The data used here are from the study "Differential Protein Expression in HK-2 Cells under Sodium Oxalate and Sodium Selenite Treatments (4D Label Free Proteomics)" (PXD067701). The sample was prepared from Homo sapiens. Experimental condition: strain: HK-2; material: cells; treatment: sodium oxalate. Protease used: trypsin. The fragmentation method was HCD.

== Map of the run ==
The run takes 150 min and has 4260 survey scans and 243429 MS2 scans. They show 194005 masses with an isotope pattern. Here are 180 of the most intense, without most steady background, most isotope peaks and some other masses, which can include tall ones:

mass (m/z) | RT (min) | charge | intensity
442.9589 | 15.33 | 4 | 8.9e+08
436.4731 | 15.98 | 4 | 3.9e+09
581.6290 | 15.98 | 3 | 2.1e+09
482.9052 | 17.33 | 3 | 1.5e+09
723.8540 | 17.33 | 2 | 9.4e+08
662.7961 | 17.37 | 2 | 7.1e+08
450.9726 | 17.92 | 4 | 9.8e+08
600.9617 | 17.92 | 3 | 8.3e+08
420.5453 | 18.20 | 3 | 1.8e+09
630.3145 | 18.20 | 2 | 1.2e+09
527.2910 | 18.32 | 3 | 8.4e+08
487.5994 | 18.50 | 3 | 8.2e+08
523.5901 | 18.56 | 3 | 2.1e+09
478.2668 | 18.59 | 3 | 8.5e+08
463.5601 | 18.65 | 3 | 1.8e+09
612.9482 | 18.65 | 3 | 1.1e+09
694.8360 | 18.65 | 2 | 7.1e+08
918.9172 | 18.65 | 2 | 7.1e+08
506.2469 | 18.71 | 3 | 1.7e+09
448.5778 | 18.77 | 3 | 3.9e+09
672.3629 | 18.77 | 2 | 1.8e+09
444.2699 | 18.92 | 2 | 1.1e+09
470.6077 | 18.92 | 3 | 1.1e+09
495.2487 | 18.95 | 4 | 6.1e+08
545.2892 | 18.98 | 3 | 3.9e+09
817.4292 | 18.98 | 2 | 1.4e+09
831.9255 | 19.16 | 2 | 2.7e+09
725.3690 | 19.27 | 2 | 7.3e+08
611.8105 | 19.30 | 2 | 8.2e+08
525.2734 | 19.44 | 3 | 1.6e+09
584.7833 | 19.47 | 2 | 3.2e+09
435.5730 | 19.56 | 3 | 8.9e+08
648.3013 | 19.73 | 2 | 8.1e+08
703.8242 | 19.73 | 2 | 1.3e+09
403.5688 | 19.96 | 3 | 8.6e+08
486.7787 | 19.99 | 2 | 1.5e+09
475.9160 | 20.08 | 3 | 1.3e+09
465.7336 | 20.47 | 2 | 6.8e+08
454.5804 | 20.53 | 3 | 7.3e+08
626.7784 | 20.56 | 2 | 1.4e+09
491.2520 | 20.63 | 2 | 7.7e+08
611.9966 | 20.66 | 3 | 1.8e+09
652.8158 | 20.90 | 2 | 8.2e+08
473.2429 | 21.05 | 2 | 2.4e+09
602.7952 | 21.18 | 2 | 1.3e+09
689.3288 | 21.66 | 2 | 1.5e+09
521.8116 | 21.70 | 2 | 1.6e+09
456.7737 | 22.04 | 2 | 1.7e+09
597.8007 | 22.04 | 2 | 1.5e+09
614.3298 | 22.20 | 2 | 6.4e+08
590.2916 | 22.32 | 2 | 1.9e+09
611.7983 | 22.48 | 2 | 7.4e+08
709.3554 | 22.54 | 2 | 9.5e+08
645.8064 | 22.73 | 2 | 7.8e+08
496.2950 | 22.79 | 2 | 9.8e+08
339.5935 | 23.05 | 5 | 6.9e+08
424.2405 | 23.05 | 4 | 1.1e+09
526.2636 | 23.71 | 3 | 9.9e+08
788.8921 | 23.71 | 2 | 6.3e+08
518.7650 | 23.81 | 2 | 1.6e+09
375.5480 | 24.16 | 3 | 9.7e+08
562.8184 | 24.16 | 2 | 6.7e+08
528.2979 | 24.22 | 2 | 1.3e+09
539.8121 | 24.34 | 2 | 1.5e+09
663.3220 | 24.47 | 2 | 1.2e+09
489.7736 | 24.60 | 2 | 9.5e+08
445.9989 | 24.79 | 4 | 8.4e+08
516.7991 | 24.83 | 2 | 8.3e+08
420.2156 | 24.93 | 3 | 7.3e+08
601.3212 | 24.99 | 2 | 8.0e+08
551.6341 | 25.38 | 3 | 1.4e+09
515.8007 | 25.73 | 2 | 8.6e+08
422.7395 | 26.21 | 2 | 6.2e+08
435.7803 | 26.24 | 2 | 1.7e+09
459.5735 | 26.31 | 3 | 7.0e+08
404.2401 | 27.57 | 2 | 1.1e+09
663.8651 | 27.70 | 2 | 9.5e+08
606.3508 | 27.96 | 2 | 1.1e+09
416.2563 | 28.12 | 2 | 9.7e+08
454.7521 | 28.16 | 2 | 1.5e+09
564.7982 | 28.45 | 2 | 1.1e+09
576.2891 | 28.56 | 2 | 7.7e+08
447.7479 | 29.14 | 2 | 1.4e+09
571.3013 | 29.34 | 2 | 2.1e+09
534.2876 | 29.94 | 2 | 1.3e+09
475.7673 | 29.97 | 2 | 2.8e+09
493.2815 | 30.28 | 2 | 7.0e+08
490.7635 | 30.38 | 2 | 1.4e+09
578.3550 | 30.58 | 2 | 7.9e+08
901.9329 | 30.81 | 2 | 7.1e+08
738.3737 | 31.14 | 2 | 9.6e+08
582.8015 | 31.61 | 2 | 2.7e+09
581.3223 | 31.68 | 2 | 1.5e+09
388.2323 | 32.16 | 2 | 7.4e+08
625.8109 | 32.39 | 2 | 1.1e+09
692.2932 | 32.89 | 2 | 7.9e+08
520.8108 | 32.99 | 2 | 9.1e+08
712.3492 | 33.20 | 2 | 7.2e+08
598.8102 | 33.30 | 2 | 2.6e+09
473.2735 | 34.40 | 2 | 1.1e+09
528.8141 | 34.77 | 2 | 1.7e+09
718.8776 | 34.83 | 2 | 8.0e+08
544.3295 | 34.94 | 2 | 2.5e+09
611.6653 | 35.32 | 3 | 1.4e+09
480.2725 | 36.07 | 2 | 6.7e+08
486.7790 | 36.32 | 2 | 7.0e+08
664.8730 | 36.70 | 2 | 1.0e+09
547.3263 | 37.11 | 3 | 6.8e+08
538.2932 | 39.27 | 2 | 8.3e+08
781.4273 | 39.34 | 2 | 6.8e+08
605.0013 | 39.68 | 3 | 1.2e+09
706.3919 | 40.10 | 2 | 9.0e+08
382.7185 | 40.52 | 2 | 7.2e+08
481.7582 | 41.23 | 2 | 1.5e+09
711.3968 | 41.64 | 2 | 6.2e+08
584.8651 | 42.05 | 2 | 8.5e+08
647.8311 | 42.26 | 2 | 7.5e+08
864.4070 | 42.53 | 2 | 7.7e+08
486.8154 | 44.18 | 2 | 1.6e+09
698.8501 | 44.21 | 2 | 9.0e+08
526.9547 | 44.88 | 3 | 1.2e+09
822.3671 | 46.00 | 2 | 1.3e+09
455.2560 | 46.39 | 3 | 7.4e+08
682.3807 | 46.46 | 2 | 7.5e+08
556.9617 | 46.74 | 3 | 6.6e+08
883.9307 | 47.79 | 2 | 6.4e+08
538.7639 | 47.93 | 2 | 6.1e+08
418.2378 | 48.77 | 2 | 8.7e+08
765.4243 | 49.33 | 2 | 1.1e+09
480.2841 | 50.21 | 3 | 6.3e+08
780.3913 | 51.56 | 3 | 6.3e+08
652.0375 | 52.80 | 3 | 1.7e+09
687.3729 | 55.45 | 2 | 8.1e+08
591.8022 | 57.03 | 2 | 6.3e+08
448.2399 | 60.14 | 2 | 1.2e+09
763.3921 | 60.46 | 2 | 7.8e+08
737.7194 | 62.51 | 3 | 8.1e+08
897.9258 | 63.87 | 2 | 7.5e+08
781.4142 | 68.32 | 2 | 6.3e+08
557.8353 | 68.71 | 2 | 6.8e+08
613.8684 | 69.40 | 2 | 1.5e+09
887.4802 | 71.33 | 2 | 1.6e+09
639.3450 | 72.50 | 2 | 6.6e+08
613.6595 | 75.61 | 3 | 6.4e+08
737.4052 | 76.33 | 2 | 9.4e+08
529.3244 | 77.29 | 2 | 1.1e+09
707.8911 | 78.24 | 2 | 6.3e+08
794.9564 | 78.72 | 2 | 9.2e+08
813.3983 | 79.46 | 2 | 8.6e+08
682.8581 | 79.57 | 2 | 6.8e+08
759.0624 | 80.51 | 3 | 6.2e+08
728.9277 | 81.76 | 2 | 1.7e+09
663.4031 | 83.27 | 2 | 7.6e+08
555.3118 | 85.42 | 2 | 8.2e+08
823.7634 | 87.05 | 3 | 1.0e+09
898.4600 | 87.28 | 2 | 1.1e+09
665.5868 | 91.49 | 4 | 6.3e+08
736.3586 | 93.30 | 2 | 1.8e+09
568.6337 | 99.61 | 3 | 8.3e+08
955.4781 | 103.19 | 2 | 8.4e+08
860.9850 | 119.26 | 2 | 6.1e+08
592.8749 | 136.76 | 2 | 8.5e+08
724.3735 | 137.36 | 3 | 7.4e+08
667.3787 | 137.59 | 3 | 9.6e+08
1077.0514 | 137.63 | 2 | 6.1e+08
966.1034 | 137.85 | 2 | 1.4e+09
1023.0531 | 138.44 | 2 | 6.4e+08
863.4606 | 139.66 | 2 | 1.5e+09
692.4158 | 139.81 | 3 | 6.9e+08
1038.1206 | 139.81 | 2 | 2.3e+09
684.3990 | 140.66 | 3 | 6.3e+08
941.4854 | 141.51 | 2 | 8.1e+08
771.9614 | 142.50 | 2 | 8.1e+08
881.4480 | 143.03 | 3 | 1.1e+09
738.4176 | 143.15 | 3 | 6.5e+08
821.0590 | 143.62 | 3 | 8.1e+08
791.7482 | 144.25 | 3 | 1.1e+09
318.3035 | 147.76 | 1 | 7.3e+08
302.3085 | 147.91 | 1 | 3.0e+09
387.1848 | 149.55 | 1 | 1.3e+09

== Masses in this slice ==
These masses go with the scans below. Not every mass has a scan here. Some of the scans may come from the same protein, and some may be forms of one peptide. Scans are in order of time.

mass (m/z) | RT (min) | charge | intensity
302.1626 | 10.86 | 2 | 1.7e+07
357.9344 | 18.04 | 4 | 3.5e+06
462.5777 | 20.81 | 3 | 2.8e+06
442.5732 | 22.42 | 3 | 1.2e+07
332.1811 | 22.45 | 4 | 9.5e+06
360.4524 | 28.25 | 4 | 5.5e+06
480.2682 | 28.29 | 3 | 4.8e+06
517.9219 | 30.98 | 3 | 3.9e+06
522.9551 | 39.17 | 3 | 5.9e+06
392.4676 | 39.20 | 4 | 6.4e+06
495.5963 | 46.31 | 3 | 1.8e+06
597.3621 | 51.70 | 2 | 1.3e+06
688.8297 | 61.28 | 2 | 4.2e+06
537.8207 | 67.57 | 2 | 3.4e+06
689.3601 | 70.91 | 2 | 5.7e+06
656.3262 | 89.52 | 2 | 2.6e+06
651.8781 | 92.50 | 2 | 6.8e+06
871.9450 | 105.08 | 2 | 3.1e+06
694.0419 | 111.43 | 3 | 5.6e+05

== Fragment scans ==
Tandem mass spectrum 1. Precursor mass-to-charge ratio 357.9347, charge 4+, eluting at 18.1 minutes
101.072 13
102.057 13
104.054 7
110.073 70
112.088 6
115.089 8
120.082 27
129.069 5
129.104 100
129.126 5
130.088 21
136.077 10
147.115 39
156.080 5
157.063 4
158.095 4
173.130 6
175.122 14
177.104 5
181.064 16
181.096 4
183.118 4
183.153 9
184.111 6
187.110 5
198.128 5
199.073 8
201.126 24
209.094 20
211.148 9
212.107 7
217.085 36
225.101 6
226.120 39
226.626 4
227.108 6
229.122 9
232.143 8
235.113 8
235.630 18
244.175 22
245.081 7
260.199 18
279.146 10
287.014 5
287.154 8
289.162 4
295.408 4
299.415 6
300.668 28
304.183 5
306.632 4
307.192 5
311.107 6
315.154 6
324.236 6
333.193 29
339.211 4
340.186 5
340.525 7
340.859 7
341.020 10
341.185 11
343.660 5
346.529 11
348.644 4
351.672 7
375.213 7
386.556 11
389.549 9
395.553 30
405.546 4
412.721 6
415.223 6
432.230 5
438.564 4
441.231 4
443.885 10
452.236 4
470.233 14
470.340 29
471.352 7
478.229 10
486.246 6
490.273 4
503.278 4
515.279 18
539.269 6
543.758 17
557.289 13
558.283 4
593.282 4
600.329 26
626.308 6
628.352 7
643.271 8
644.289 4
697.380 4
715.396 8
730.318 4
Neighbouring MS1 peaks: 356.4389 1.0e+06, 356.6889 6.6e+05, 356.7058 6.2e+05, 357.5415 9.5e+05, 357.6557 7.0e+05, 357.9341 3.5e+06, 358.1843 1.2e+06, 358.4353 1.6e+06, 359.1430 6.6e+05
Fragment matches:
175.122  y1 +R
232.143  y2 +G
333.193  y3 +T
235.630  y4++ +H
557.289  y5 +S
279.146  y5++
441.231  y8++ +PNL
346.529  y9+++ +R
395.553  y10+++ +F
438.564  y11+++ +E
245.081  b2 +DE
158.095  y1-NH3
452.236  y4-H2O
226.626  y4-H2O++
539.269  y5-H2O
432.230  y8-H2O++
217.085  a2
515.279  internal FRPN
102.057  immonium E
110.073  immonium H
112.088  immonium R-NH3
120.082  immonium F
Shortlist:
1) DEFRPNLSHTGR (0.99)
Source protein: RING-type E3 ubiquitin-protein ligase PPIL2 (PPIL2, Q13356)

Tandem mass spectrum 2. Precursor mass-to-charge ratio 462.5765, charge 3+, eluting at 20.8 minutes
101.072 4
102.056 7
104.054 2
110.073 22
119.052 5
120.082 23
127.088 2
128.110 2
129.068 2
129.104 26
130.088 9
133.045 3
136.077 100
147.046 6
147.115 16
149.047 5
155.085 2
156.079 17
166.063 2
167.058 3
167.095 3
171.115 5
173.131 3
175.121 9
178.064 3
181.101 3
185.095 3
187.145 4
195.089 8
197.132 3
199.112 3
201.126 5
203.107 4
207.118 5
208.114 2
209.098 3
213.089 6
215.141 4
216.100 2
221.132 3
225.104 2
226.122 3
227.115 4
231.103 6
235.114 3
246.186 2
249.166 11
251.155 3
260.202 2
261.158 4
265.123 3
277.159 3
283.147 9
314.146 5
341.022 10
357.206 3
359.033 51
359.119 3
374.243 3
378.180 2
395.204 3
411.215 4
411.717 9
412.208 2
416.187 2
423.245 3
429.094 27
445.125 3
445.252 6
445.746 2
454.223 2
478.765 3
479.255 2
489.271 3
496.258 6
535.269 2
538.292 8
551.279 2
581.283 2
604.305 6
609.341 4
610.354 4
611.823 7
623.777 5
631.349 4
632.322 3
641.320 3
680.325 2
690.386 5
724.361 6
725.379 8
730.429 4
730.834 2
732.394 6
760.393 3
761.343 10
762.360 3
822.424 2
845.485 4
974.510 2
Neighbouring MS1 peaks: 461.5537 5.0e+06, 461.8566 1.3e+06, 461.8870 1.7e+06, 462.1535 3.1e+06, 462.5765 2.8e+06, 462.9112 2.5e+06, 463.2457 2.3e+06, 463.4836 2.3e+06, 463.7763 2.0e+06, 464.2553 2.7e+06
Fragment matches:
147.115  y1 +K
246.186  y2 +V
374.243  y3 +Q
489.271  y4 +D
604.305  y5 +D
732.394  y6 +K
845.485  y7 +L
423.245  y7++
974.510  y8 +E
538.292  y9++ +T
611.823  y10++ +F
129.104  y1-H2O
130.088  y1-NH3
478.765  y8-H2O++
479.255  y8-NH3++
283.147  a2
101.072  immonium Q
102.056  immonium E
120.082  immonium F
136.077  immonium Y
Shortlist:
1) YFTELKDDQVK (0.99)
Source protein: Hexokinase-1 (HK1, P19367)

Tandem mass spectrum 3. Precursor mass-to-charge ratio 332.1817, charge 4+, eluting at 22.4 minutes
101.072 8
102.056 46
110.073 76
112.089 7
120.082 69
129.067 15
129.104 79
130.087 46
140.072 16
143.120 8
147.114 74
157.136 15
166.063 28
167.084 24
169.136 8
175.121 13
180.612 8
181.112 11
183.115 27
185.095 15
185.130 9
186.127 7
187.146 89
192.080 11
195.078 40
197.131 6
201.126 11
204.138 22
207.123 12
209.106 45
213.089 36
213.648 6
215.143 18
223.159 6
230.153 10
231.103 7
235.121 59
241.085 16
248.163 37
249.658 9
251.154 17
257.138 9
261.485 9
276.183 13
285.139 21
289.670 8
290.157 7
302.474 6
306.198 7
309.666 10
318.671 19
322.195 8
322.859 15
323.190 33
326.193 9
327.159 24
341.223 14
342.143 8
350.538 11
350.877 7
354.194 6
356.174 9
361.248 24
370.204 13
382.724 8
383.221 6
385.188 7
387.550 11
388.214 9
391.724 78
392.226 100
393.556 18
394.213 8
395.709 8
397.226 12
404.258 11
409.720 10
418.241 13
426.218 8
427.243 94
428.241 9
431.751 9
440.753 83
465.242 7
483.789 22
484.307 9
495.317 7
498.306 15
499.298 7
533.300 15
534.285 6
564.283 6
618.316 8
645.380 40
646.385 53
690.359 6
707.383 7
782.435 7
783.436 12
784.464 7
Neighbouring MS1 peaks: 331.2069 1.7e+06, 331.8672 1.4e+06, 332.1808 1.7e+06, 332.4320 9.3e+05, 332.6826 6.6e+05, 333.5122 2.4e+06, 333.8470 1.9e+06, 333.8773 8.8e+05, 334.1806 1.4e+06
Fragment matches:
147.114  y1 +K
248.163  y2 +T
361.248  y3 +L
498.306  y4 +H
249.658  y4++
645.380  y5 +F
323.190  y5++
782.435  y6 +H
391.724  y6++
261.485  y6+++
427.243  y7++ +A
483.789  y8++ +L
322.859  y8+++
129.104  y1-H2O
130.087  y1-NH3
230.153  y2-H2O
418.241  y7-H2O++
241.085  b2-H2O
102.056  a1
231.103  a2
356.174  internal AHF
110.073  immonium H
120.082  immonium F
Shortlist:
1) EETLAHFHLTK (0.99)
Source protein: Hexokinase-1 (HK1, P19367)

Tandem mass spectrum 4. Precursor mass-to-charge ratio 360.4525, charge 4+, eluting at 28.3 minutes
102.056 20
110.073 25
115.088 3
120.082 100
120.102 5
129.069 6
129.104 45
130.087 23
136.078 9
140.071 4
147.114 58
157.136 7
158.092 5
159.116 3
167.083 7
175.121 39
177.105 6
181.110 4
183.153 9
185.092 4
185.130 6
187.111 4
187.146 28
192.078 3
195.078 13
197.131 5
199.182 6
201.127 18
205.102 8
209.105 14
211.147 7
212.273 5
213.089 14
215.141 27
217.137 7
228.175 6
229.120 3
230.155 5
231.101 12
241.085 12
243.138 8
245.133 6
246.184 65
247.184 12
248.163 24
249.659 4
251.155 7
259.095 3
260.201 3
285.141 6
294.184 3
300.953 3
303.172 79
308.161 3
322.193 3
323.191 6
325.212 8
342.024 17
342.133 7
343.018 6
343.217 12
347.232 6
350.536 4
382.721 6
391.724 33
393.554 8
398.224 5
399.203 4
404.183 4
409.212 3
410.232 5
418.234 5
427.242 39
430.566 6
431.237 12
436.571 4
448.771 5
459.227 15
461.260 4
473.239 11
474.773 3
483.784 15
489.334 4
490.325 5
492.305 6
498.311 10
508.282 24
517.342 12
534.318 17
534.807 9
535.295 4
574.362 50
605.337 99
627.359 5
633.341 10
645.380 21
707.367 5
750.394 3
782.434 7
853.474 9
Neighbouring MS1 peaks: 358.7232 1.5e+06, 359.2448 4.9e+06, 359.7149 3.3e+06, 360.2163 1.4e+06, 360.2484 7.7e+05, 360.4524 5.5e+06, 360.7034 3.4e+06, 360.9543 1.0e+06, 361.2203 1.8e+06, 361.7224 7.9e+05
Relative to scan 3, the neutral mass is about 113.08 Da heavier. The peaks in common include scan 3's y4, y4++, y5, y5++, y6, y6++, y7++ and y8++.
Fragment matches:
147.114  y1 +K
248.163  y2 +T
498.311  y4 +HL
249.659  y4++
645.380  y5 +F
323.191  y5++
782.434  y6 +H
391.724  y6++
853.474  y7 +A
427.242  y7++
483.784  y8++ +L
534.318  y9++ +T
243.138  b2 +IE
129.104  y1-H2O
130.087  y1-NH3
230.155  y2-H2O
627.359  y5-H2O
382.721  y6-H2O++
418.234  y7-H2O++
474.773  y8-H2O++
215.141  a2
322.193  internal LAH
398.224  internal FHL
102.056  immonium E
110.073  immonium H
120.082  immonium F
Shortlist:
1) IEETLAHFHLTK (0.99)
Source protein: Hexokinase-1 (HK1, P19367)

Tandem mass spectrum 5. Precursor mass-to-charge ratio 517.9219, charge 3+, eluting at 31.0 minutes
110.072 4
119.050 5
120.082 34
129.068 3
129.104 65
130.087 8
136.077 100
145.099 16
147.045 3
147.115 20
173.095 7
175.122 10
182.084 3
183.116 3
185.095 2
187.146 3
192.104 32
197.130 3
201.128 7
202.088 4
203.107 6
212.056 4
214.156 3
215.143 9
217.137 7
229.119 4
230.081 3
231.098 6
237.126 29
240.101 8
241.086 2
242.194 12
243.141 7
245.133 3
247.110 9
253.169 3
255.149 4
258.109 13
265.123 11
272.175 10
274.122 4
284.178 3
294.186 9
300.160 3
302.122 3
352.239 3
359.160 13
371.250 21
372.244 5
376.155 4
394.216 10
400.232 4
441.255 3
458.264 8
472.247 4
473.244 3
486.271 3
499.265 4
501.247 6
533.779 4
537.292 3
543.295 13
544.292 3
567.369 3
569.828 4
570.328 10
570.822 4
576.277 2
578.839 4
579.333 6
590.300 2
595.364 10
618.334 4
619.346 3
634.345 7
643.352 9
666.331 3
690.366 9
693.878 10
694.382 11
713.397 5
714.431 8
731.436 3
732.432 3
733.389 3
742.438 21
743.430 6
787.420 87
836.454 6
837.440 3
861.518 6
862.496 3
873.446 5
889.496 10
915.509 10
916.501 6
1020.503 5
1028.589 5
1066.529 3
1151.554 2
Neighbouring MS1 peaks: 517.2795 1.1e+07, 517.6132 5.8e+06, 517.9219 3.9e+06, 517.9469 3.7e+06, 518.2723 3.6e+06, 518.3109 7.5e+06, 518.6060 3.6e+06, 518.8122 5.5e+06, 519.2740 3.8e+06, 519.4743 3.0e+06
Fragment matches:
147.115  y1 +K
284.178  y2 +H
499.265  y4 +NT
713.397  y6 +TL
873.446  y7 +C(cam)
1020.503  y8 +F
1151.554  y9 +M
576.277  y9++
173.095  b2 +TA
129.104  y1-H2O
130.087  y1-NH3
145.099  a2
110.072  immonium H
120.082  immonium F
Shortlist:
1) TAEVMFC(cam)TLNTHK (0.80)
2) none of these (0.20)
Source protein: PDZ domain-containing protein GIPC1 (GIPC1, O14908), if the peptide is right

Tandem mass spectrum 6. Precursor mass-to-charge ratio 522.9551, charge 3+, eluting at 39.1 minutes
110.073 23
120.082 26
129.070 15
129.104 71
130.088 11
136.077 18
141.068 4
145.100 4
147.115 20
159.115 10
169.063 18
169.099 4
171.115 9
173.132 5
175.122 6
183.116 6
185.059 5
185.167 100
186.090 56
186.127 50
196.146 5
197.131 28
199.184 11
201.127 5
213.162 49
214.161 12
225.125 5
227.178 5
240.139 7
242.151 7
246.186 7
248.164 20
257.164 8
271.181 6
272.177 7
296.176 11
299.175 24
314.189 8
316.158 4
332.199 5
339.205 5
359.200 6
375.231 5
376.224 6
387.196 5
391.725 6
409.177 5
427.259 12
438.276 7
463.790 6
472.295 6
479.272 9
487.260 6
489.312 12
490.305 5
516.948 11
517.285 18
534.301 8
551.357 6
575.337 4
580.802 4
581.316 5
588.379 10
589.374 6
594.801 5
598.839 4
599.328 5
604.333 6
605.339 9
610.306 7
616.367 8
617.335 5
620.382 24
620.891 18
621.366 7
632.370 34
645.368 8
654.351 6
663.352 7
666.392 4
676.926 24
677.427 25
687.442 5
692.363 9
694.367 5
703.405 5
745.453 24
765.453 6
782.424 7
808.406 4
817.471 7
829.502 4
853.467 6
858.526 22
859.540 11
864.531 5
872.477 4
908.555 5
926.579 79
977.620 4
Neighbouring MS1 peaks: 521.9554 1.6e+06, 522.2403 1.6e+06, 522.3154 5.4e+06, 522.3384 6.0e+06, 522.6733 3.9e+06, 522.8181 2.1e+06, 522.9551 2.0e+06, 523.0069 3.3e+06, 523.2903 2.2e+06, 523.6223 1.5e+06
Against scan 4, this peptide measures about 128.06 Da heavier. Shared peaks include scan 4's y1, y2, y5, y6, y6++ and y7.
Fragment matches:
147.115  y1 +K
248.164  y2 +T
645.368  y5 +FHL
782.424  y6 +H
391.725  y6++
853.467  y7 +A
534.301  y9++ +TL
598.839  y10++ +E
663.352  y11++ +E
242.151  b2 +QI
129.104  y1-H2O
130.088  y1-NH3
314.189  y5-H2O++
654.351  y11-H2O++
225.125  b2-NH3
594.801  b10-H2O++
516.948  precursor-H2O+++
517.285  precursor-NH3+++
110.073  immonium H
120.082  immonium F
Shortlist:
1) QIEETLAHFHLTK (0.90)
Source protein: Hexokinase-1 (HK1, P19367)

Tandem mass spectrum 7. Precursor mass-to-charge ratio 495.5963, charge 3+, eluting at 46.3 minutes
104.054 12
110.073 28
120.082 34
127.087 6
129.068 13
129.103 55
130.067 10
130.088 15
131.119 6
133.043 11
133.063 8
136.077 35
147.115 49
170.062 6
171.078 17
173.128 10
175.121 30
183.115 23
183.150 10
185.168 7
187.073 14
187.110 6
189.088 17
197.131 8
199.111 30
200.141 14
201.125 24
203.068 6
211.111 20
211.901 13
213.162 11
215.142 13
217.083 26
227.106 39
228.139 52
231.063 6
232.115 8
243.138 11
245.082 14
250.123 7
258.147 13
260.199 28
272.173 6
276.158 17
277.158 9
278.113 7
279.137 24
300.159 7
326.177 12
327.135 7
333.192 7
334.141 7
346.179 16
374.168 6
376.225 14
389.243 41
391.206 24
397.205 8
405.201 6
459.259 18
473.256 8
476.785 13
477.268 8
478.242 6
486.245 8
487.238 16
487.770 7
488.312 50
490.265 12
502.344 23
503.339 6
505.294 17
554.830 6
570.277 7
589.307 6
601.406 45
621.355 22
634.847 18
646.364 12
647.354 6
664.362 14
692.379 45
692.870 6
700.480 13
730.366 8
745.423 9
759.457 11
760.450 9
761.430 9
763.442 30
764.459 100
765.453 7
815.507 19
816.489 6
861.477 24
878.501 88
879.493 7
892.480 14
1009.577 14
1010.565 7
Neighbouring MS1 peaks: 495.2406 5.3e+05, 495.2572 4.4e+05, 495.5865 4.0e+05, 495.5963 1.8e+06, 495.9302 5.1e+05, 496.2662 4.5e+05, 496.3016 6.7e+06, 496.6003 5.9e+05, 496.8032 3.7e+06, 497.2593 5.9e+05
Fragment matches:
175.121  y1 +R
502.344  y4 +TLL
601.406  y5 +V
700.480  y6 +V
815.507  y7 +D
476.785  y8++ +H
1009.577  y9 +G
505.294  y9++
554.830  y10++ +V
634.847  y11++ +C(cam)
217.083  b2 +TD
189.088  a2
110.073  immonium H
133.043  immonium C(cam)
Shortlist:
1) TDC(cam)VGHDVVTLLR (0.99)
Source protein: Hexokinase-1 (HK1, P19367)

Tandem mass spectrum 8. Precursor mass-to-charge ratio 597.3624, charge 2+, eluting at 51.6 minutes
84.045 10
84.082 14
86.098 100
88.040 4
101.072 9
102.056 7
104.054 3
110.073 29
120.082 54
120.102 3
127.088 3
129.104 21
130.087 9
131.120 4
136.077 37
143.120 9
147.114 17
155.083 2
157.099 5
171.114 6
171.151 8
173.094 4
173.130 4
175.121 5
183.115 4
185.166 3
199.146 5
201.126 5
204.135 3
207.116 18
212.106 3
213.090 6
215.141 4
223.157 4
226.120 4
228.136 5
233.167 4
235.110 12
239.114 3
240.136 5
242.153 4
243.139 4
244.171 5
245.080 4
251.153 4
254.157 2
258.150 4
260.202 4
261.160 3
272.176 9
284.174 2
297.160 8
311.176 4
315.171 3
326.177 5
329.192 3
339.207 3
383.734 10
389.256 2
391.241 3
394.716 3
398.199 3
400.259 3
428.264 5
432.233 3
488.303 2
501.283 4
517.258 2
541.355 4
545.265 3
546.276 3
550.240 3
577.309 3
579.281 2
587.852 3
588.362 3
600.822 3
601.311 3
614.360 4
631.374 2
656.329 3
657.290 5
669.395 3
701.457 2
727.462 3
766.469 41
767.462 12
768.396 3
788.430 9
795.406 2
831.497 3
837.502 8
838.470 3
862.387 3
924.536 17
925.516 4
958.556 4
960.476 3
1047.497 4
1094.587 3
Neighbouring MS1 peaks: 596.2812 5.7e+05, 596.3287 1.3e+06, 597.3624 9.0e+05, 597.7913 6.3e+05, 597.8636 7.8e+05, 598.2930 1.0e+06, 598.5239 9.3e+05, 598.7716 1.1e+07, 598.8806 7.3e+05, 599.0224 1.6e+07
Fragment matches:
175.121  y1 +R
272.176  y2 +P
428.264  y4 +GV
541.355  y5 +L
669.395  y6 +Q
766.469  y7 +P
383.734  y7++
837.502  y8 +A
924.536  y9 +S
157.099  b2 +VG
339.207  b4-H2O
129.104  a2
588.362  precursor-H2O++
297.160  internal APQ
84.045  immonium Q-NH3
86.098  immonium L/I
101.072  immonium Q
Shortlist:
1) VGLSAPQLGVPR (0.99)
Source protein: Peptide deformylase, mitochondrial (PDF, Q9HBH1)

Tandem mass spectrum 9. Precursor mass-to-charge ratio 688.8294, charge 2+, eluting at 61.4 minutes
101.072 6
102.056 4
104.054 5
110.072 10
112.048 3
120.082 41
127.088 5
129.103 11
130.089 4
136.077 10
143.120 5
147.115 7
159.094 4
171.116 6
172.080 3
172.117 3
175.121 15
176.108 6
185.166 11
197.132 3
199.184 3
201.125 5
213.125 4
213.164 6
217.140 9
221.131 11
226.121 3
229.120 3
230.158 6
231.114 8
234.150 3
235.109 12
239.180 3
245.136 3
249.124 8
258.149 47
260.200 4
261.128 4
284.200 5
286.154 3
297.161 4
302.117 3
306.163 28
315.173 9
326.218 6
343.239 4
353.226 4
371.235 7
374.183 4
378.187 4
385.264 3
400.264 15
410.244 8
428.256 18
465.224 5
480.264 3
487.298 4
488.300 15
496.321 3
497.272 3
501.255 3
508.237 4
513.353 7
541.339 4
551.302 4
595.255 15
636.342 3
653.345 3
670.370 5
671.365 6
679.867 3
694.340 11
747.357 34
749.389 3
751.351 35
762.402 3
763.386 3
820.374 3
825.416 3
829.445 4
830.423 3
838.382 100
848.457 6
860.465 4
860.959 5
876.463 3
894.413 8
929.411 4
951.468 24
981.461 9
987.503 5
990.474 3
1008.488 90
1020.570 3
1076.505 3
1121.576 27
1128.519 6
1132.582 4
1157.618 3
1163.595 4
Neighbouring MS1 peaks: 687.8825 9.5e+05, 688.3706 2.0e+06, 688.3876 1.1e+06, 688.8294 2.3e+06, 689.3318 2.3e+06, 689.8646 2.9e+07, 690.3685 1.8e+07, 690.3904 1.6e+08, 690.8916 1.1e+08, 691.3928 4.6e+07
Fragment matches:
147.115  y1 +K
234.150  y2 +S
747.357  y6
374.183  y6++
981.461  y8 +SF
1128.519  y9 +F
249.124  b2 +FT
129.103  y1-H2O
130.089  y1-NH3
231.114  b2-H2O
378.187  b3-H2O
465.224  b4-H2O
221.131  a2
101.072  immonium Q
120.082  immonium F
Shortlist:
1) FTFSFPC(cam)QQSK (0.80)
2) none of these (0.20)
Source protein: Hexokinase-1 (HK1, P19367), if the peptide is right

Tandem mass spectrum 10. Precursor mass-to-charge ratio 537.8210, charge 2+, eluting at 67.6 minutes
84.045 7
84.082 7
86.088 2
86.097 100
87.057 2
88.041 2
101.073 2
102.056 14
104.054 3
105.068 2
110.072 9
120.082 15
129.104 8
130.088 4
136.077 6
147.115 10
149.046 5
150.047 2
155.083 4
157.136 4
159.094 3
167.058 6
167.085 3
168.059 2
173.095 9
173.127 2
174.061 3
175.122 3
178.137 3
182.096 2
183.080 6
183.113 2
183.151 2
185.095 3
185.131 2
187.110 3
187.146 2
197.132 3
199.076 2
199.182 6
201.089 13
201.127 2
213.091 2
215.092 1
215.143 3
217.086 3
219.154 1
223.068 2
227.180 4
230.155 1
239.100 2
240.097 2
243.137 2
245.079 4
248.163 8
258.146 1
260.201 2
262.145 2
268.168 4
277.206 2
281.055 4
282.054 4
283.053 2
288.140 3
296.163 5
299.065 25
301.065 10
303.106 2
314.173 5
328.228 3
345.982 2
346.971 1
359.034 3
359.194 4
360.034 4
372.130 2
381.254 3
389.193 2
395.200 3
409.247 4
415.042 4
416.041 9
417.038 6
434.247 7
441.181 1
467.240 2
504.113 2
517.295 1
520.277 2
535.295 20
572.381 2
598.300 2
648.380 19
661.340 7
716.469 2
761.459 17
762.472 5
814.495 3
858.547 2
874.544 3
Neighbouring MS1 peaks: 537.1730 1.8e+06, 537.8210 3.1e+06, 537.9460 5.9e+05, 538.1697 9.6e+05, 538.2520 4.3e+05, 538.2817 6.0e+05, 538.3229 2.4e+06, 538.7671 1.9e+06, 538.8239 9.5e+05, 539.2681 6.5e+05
Fragment matches:
147.115  y1 +K
248.163  y2 +T
434.247  y3 +W
535.295  y4 +T
648.380  y5 +I
761.459  y6 +L
874.544  y7 +I
201.089  b2 +EA
314.173  b3 +I
129.104  y1-H2O
130.088  y1-NH3
230.155  y2-H2O
183.080  b2-H2O
296.163  b3-H2O
409.247  b4-H2O
102.056  a1
173.095  a2
157.136  internal AI-CO
185.131  internal AI
187.146  internal IT-CO
197.132  internal IT-H2O
199.182  internal IL-CO
215.143  internal IT
227.180  internal IL
288.140  internal TW
328.228  internal LIT
84.045  immonium E-H2O
84.082  immonium K-NH3
86.097  immonium L/I
159.094  immonium W
Shortlist:
1) EAILITWTK (0.99)
Source protein: Hexokinase-1 (HK1, P19367)

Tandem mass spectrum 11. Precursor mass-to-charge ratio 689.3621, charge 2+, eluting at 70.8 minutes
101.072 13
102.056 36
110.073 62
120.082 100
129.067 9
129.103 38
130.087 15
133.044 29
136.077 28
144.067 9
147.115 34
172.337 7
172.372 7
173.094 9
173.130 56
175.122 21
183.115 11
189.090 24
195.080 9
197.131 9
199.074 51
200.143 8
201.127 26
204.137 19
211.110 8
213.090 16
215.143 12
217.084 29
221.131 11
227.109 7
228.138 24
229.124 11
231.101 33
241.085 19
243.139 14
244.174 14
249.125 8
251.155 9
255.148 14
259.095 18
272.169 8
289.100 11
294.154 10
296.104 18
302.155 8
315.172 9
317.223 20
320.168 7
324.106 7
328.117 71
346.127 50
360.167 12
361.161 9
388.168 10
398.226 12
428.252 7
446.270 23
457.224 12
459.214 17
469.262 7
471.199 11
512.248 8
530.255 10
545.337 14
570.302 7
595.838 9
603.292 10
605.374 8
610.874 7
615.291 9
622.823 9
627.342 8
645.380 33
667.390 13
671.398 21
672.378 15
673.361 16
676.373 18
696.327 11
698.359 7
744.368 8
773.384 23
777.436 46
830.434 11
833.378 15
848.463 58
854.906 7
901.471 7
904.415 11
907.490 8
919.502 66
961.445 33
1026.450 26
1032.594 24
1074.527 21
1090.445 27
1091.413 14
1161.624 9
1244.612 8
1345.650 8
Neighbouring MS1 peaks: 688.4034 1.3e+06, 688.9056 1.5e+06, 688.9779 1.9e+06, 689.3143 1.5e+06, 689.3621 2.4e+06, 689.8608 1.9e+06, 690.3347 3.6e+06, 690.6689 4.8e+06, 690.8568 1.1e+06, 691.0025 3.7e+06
Fragment matches:
147.115  y1 +K
204.137  y2 +G
317.223  y3 +L
446.270  y4 +E
545.337  y5 +V
676.373  y6 +M
777.436  y7 +T
848.463  y8 +A
919.502  y9 +A
1032.594  y10 +L
1161.624  y11 +E
217.084  b2 +DT
346.127  b3 +E
459.214  b4 +L
530.255  b5 +A
833.378  b8 +ATM
129.103  y1-H2O
130.087  y1-NH3
428.252  y4-H2O
199.074  b2-H2O
328.117  b3-H2O
512.248  b5-H2O
189.090  a2
102.056  immonium E
Shortlist:
1) DTELAATMVELGK (0.99)
Source protein: PDZ domain-containing protein GIPC1 (GIPC1, O14908)

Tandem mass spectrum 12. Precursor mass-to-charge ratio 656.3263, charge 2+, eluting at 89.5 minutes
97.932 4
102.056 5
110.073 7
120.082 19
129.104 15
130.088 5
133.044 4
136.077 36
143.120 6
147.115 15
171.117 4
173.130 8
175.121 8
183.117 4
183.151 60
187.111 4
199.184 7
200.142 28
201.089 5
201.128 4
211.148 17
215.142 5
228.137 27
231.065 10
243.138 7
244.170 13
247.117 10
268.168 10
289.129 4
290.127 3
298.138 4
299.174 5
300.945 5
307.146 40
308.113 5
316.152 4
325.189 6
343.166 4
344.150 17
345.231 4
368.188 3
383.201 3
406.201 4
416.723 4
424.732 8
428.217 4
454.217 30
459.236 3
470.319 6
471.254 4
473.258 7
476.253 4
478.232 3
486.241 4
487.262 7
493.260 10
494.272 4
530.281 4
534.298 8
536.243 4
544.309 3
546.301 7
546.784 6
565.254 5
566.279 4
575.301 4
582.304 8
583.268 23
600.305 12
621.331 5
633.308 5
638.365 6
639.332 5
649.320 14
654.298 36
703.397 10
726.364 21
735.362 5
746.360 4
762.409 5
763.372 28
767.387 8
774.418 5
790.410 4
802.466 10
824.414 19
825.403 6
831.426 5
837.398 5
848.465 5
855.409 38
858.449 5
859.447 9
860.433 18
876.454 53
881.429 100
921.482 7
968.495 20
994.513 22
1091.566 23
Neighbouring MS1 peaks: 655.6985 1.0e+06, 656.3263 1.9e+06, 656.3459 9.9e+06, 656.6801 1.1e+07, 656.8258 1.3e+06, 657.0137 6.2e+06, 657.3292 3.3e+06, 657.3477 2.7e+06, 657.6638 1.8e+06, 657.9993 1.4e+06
Fragment matches:
175.121  y1 +R
345.231  y3 +GI
639.332  y5 +YM
726.364  y6 +S
855.409  y7 +E
428.217  y7++
968.495  y8 +L
231.065  b2 +DD
344.150  b3 +L
459.236  y4-NH3
837.398  y7-H2O
316.152  a3
102.056  immonium E
136.077  immonium Y
Shortlist:
1) DDLLESYMGIR (0.90)
Source protein: PDZ domain-containing protein GIPC1 (GIPC1, O14908) (or a close relative)

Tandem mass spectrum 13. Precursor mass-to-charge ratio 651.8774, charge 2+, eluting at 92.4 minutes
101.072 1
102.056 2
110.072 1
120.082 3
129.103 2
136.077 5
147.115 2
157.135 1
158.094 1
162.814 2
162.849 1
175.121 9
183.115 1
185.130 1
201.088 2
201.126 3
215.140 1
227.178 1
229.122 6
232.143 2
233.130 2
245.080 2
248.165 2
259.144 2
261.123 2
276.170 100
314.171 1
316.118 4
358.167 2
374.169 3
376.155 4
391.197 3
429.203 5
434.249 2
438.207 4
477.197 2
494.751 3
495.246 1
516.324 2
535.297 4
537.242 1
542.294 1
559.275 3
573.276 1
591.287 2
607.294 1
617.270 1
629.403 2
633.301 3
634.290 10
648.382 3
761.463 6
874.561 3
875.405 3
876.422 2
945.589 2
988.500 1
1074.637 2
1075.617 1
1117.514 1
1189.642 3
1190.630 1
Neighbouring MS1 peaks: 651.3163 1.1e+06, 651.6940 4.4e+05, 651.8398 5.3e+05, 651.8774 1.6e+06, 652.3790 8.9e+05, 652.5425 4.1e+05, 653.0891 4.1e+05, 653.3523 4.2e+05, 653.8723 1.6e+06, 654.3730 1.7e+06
Compared with scan 10, the neutral mass is about 228.11 Da heavier. Shared peaks include that scan's y1, y2, y3, y4, y5, y6 and y7. Moved by the same mass: that scan's b2 to 429.203 (b4 here), b3 to 542.294 (b5 here).
Fragment matches:
147.115  y1 +K
248.165  y2 +T
434.249  y3 +W
535.297  y4 +T
648.382  y5 +I
761.463  y6 +L
874.561  y7 +I
945.589  y8 +A
1074.637  y9 +E
229.122  b2 +ID
358.167  b3 +E
429.203  b4 +A
542.294  b5 +I
129.103  y1-H2O
201.126  a2
102.056  immonium E
Shortlist:
1) IDEAILITWTK (0.99)
Source protein: Hexokinase-1 (HK1, P19367)

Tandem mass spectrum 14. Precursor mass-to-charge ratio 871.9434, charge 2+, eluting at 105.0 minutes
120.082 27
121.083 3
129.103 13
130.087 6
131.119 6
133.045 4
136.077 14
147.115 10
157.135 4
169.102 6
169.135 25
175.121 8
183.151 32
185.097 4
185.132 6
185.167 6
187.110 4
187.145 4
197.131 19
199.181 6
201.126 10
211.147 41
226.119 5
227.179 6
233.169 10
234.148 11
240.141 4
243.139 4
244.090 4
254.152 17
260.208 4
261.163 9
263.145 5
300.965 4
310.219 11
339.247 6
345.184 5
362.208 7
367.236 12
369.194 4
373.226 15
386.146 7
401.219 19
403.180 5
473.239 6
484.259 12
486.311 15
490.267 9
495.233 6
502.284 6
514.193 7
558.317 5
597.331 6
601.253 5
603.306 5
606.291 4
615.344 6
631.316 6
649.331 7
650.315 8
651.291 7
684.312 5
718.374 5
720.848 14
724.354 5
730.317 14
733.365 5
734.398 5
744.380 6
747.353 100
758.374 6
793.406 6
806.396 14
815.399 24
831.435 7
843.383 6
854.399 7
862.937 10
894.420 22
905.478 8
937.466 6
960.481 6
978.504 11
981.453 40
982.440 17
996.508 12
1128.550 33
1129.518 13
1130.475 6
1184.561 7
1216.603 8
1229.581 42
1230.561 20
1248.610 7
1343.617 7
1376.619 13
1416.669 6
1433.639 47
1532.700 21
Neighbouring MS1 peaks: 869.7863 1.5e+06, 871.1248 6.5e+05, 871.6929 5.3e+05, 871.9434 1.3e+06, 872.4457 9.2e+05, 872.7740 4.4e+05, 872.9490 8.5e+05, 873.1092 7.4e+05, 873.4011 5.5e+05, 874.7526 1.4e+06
Fragment matches:
147.115  y1 +K
234.148  y2 +S
362.208  y3 +Q
490.267  y4 +Q
747.353  y6 +PC(cam)
894.420  y7 +F
981.453  y8 +S
1229.581  y10 +TF
1376.619  y11 +F
1433.639  y12 +G
1532.700  y13 +V
815.399  y14++ +P
211.147  b2 +LP
310.219  b3 +V
367.236  b4 +G
615.344  b6 +FT
996.508  b9 +FSF
129.103  y1-H2O
130.087  y1-NH3
345.184  y3-NH3
473.239  y4-NH3
730.317  y6-NH3
606.291  y10-H2O++
806.396  y14-H2O++
597.331  b6-H2O
831.435  b8-H2O
978.504  b9-H2O
183.151  a2
862.937  precursor-H2O++
169.135  internal PV-CO
197.131  internal PV
254.152  internal PVG
401.219  internal PVGF
120.082  immonium F
133.045  immonium C(cam)
Shortlist:
1) LPVGFTFSFPC(cam)QQSK (0.99)
Source protein: Hexokinase-1 (HK1, P19367)

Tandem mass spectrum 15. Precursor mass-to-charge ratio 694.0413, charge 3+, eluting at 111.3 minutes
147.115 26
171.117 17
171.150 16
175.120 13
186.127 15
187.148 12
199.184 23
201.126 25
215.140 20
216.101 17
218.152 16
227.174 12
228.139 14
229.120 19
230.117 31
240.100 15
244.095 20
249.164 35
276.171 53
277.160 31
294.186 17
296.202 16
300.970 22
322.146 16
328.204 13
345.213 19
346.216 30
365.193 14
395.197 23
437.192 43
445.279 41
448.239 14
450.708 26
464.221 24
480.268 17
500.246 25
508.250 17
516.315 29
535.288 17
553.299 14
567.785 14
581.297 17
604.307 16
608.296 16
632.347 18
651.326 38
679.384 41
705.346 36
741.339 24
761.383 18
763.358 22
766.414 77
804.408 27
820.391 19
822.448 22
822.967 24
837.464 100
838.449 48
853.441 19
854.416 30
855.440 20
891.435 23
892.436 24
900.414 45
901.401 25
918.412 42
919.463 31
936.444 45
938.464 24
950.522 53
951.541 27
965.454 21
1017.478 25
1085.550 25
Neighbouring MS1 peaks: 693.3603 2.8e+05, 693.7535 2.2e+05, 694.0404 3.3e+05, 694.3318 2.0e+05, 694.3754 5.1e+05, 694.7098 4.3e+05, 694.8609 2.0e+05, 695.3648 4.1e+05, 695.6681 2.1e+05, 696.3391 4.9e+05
Fragment matches:
147.115  y1 +K
218.152  y2 +A
346.216  y3 +Q
445.279  y4 +V
516.315  y5 +A
679.384  y6 +Y
766.414  y7 +S
837.464  y8 +A
950.522  y9 +L
822.448  y16++
277.160  b2 +IY
437.192  b3 +C(cam)
918.412  b8
1017.478  b9 +V
201.126  y2-NH3
900.414  b8-H2O
249.164  a2
395.197  internal PPEA
581.297  internal PPEASV
Shortlist:
1) IYC(cam)PPEASVLLASYAVQAK (0.99)
Source protein: Merlin (NF2, P35240)

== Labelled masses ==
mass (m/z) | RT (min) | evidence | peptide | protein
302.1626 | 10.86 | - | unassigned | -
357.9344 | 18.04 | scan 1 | DEFRPNLSHTGR | PPIL2
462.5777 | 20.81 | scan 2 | YFTELKDDQVK | HK1
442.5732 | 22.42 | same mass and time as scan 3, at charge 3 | EETLAHFHLTK | HK1
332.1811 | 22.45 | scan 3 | EETLAHFHLTK | HK1
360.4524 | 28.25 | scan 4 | IEETLAHFHLTK | HK1
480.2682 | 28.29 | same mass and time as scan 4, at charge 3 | IEETLAHFHLTK | HK1
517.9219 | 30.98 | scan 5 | TAEVMFC(cam)TLNTHK (uncertain) | GIPC1, if the peptide is right
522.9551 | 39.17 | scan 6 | QIEETLAHFHLTK | HK1
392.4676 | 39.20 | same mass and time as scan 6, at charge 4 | QIEETLAHFHLTK | HK1
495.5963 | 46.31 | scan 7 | TDC(cam)VGHDVVTLLR | HK1
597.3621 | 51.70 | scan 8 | VGLSAPQLGVPR | PDF
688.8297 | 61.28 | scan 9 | FTFSFPC(cam)QQSK (uncertain) | HK1, if the peptide is right
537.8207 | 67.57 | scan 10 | EAILITWTK | HK1
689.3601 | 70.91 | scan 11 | DTELAATMVELGK | GIPC1
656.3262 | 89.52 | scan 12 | DDLLESYMGIR | GIPC1 (or a close relative)
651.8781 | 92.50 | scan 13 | IDEAILITWTK | HK1
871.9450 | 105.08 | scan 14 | LPVGFTFSFPC(cam)QQSK | HK1
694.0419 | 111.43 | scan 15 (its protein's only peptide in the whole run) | IYC(cam)PPEASVLLASYAVQAK | NF2 (rests on one peptide)

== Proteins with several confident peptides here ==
- Scans 2, 3, 4, 6, 7, 10, 13 and 14: 8 peptides of Hexokinase-1 (HK1, P19367). These scans cover residues 10-20, 148-173, 469-481 and 626-638 of its 917 residues. Scan 9 may belong here too.
- Scans 11 and 12: 2 peptides of PDZ domain-containing protein GIPC1 (GIPC1, O14908). These scans cover residues 269-292 of its 333 residues. 1 of the peptides could also come from a close relative. Scan 5 may belong here too.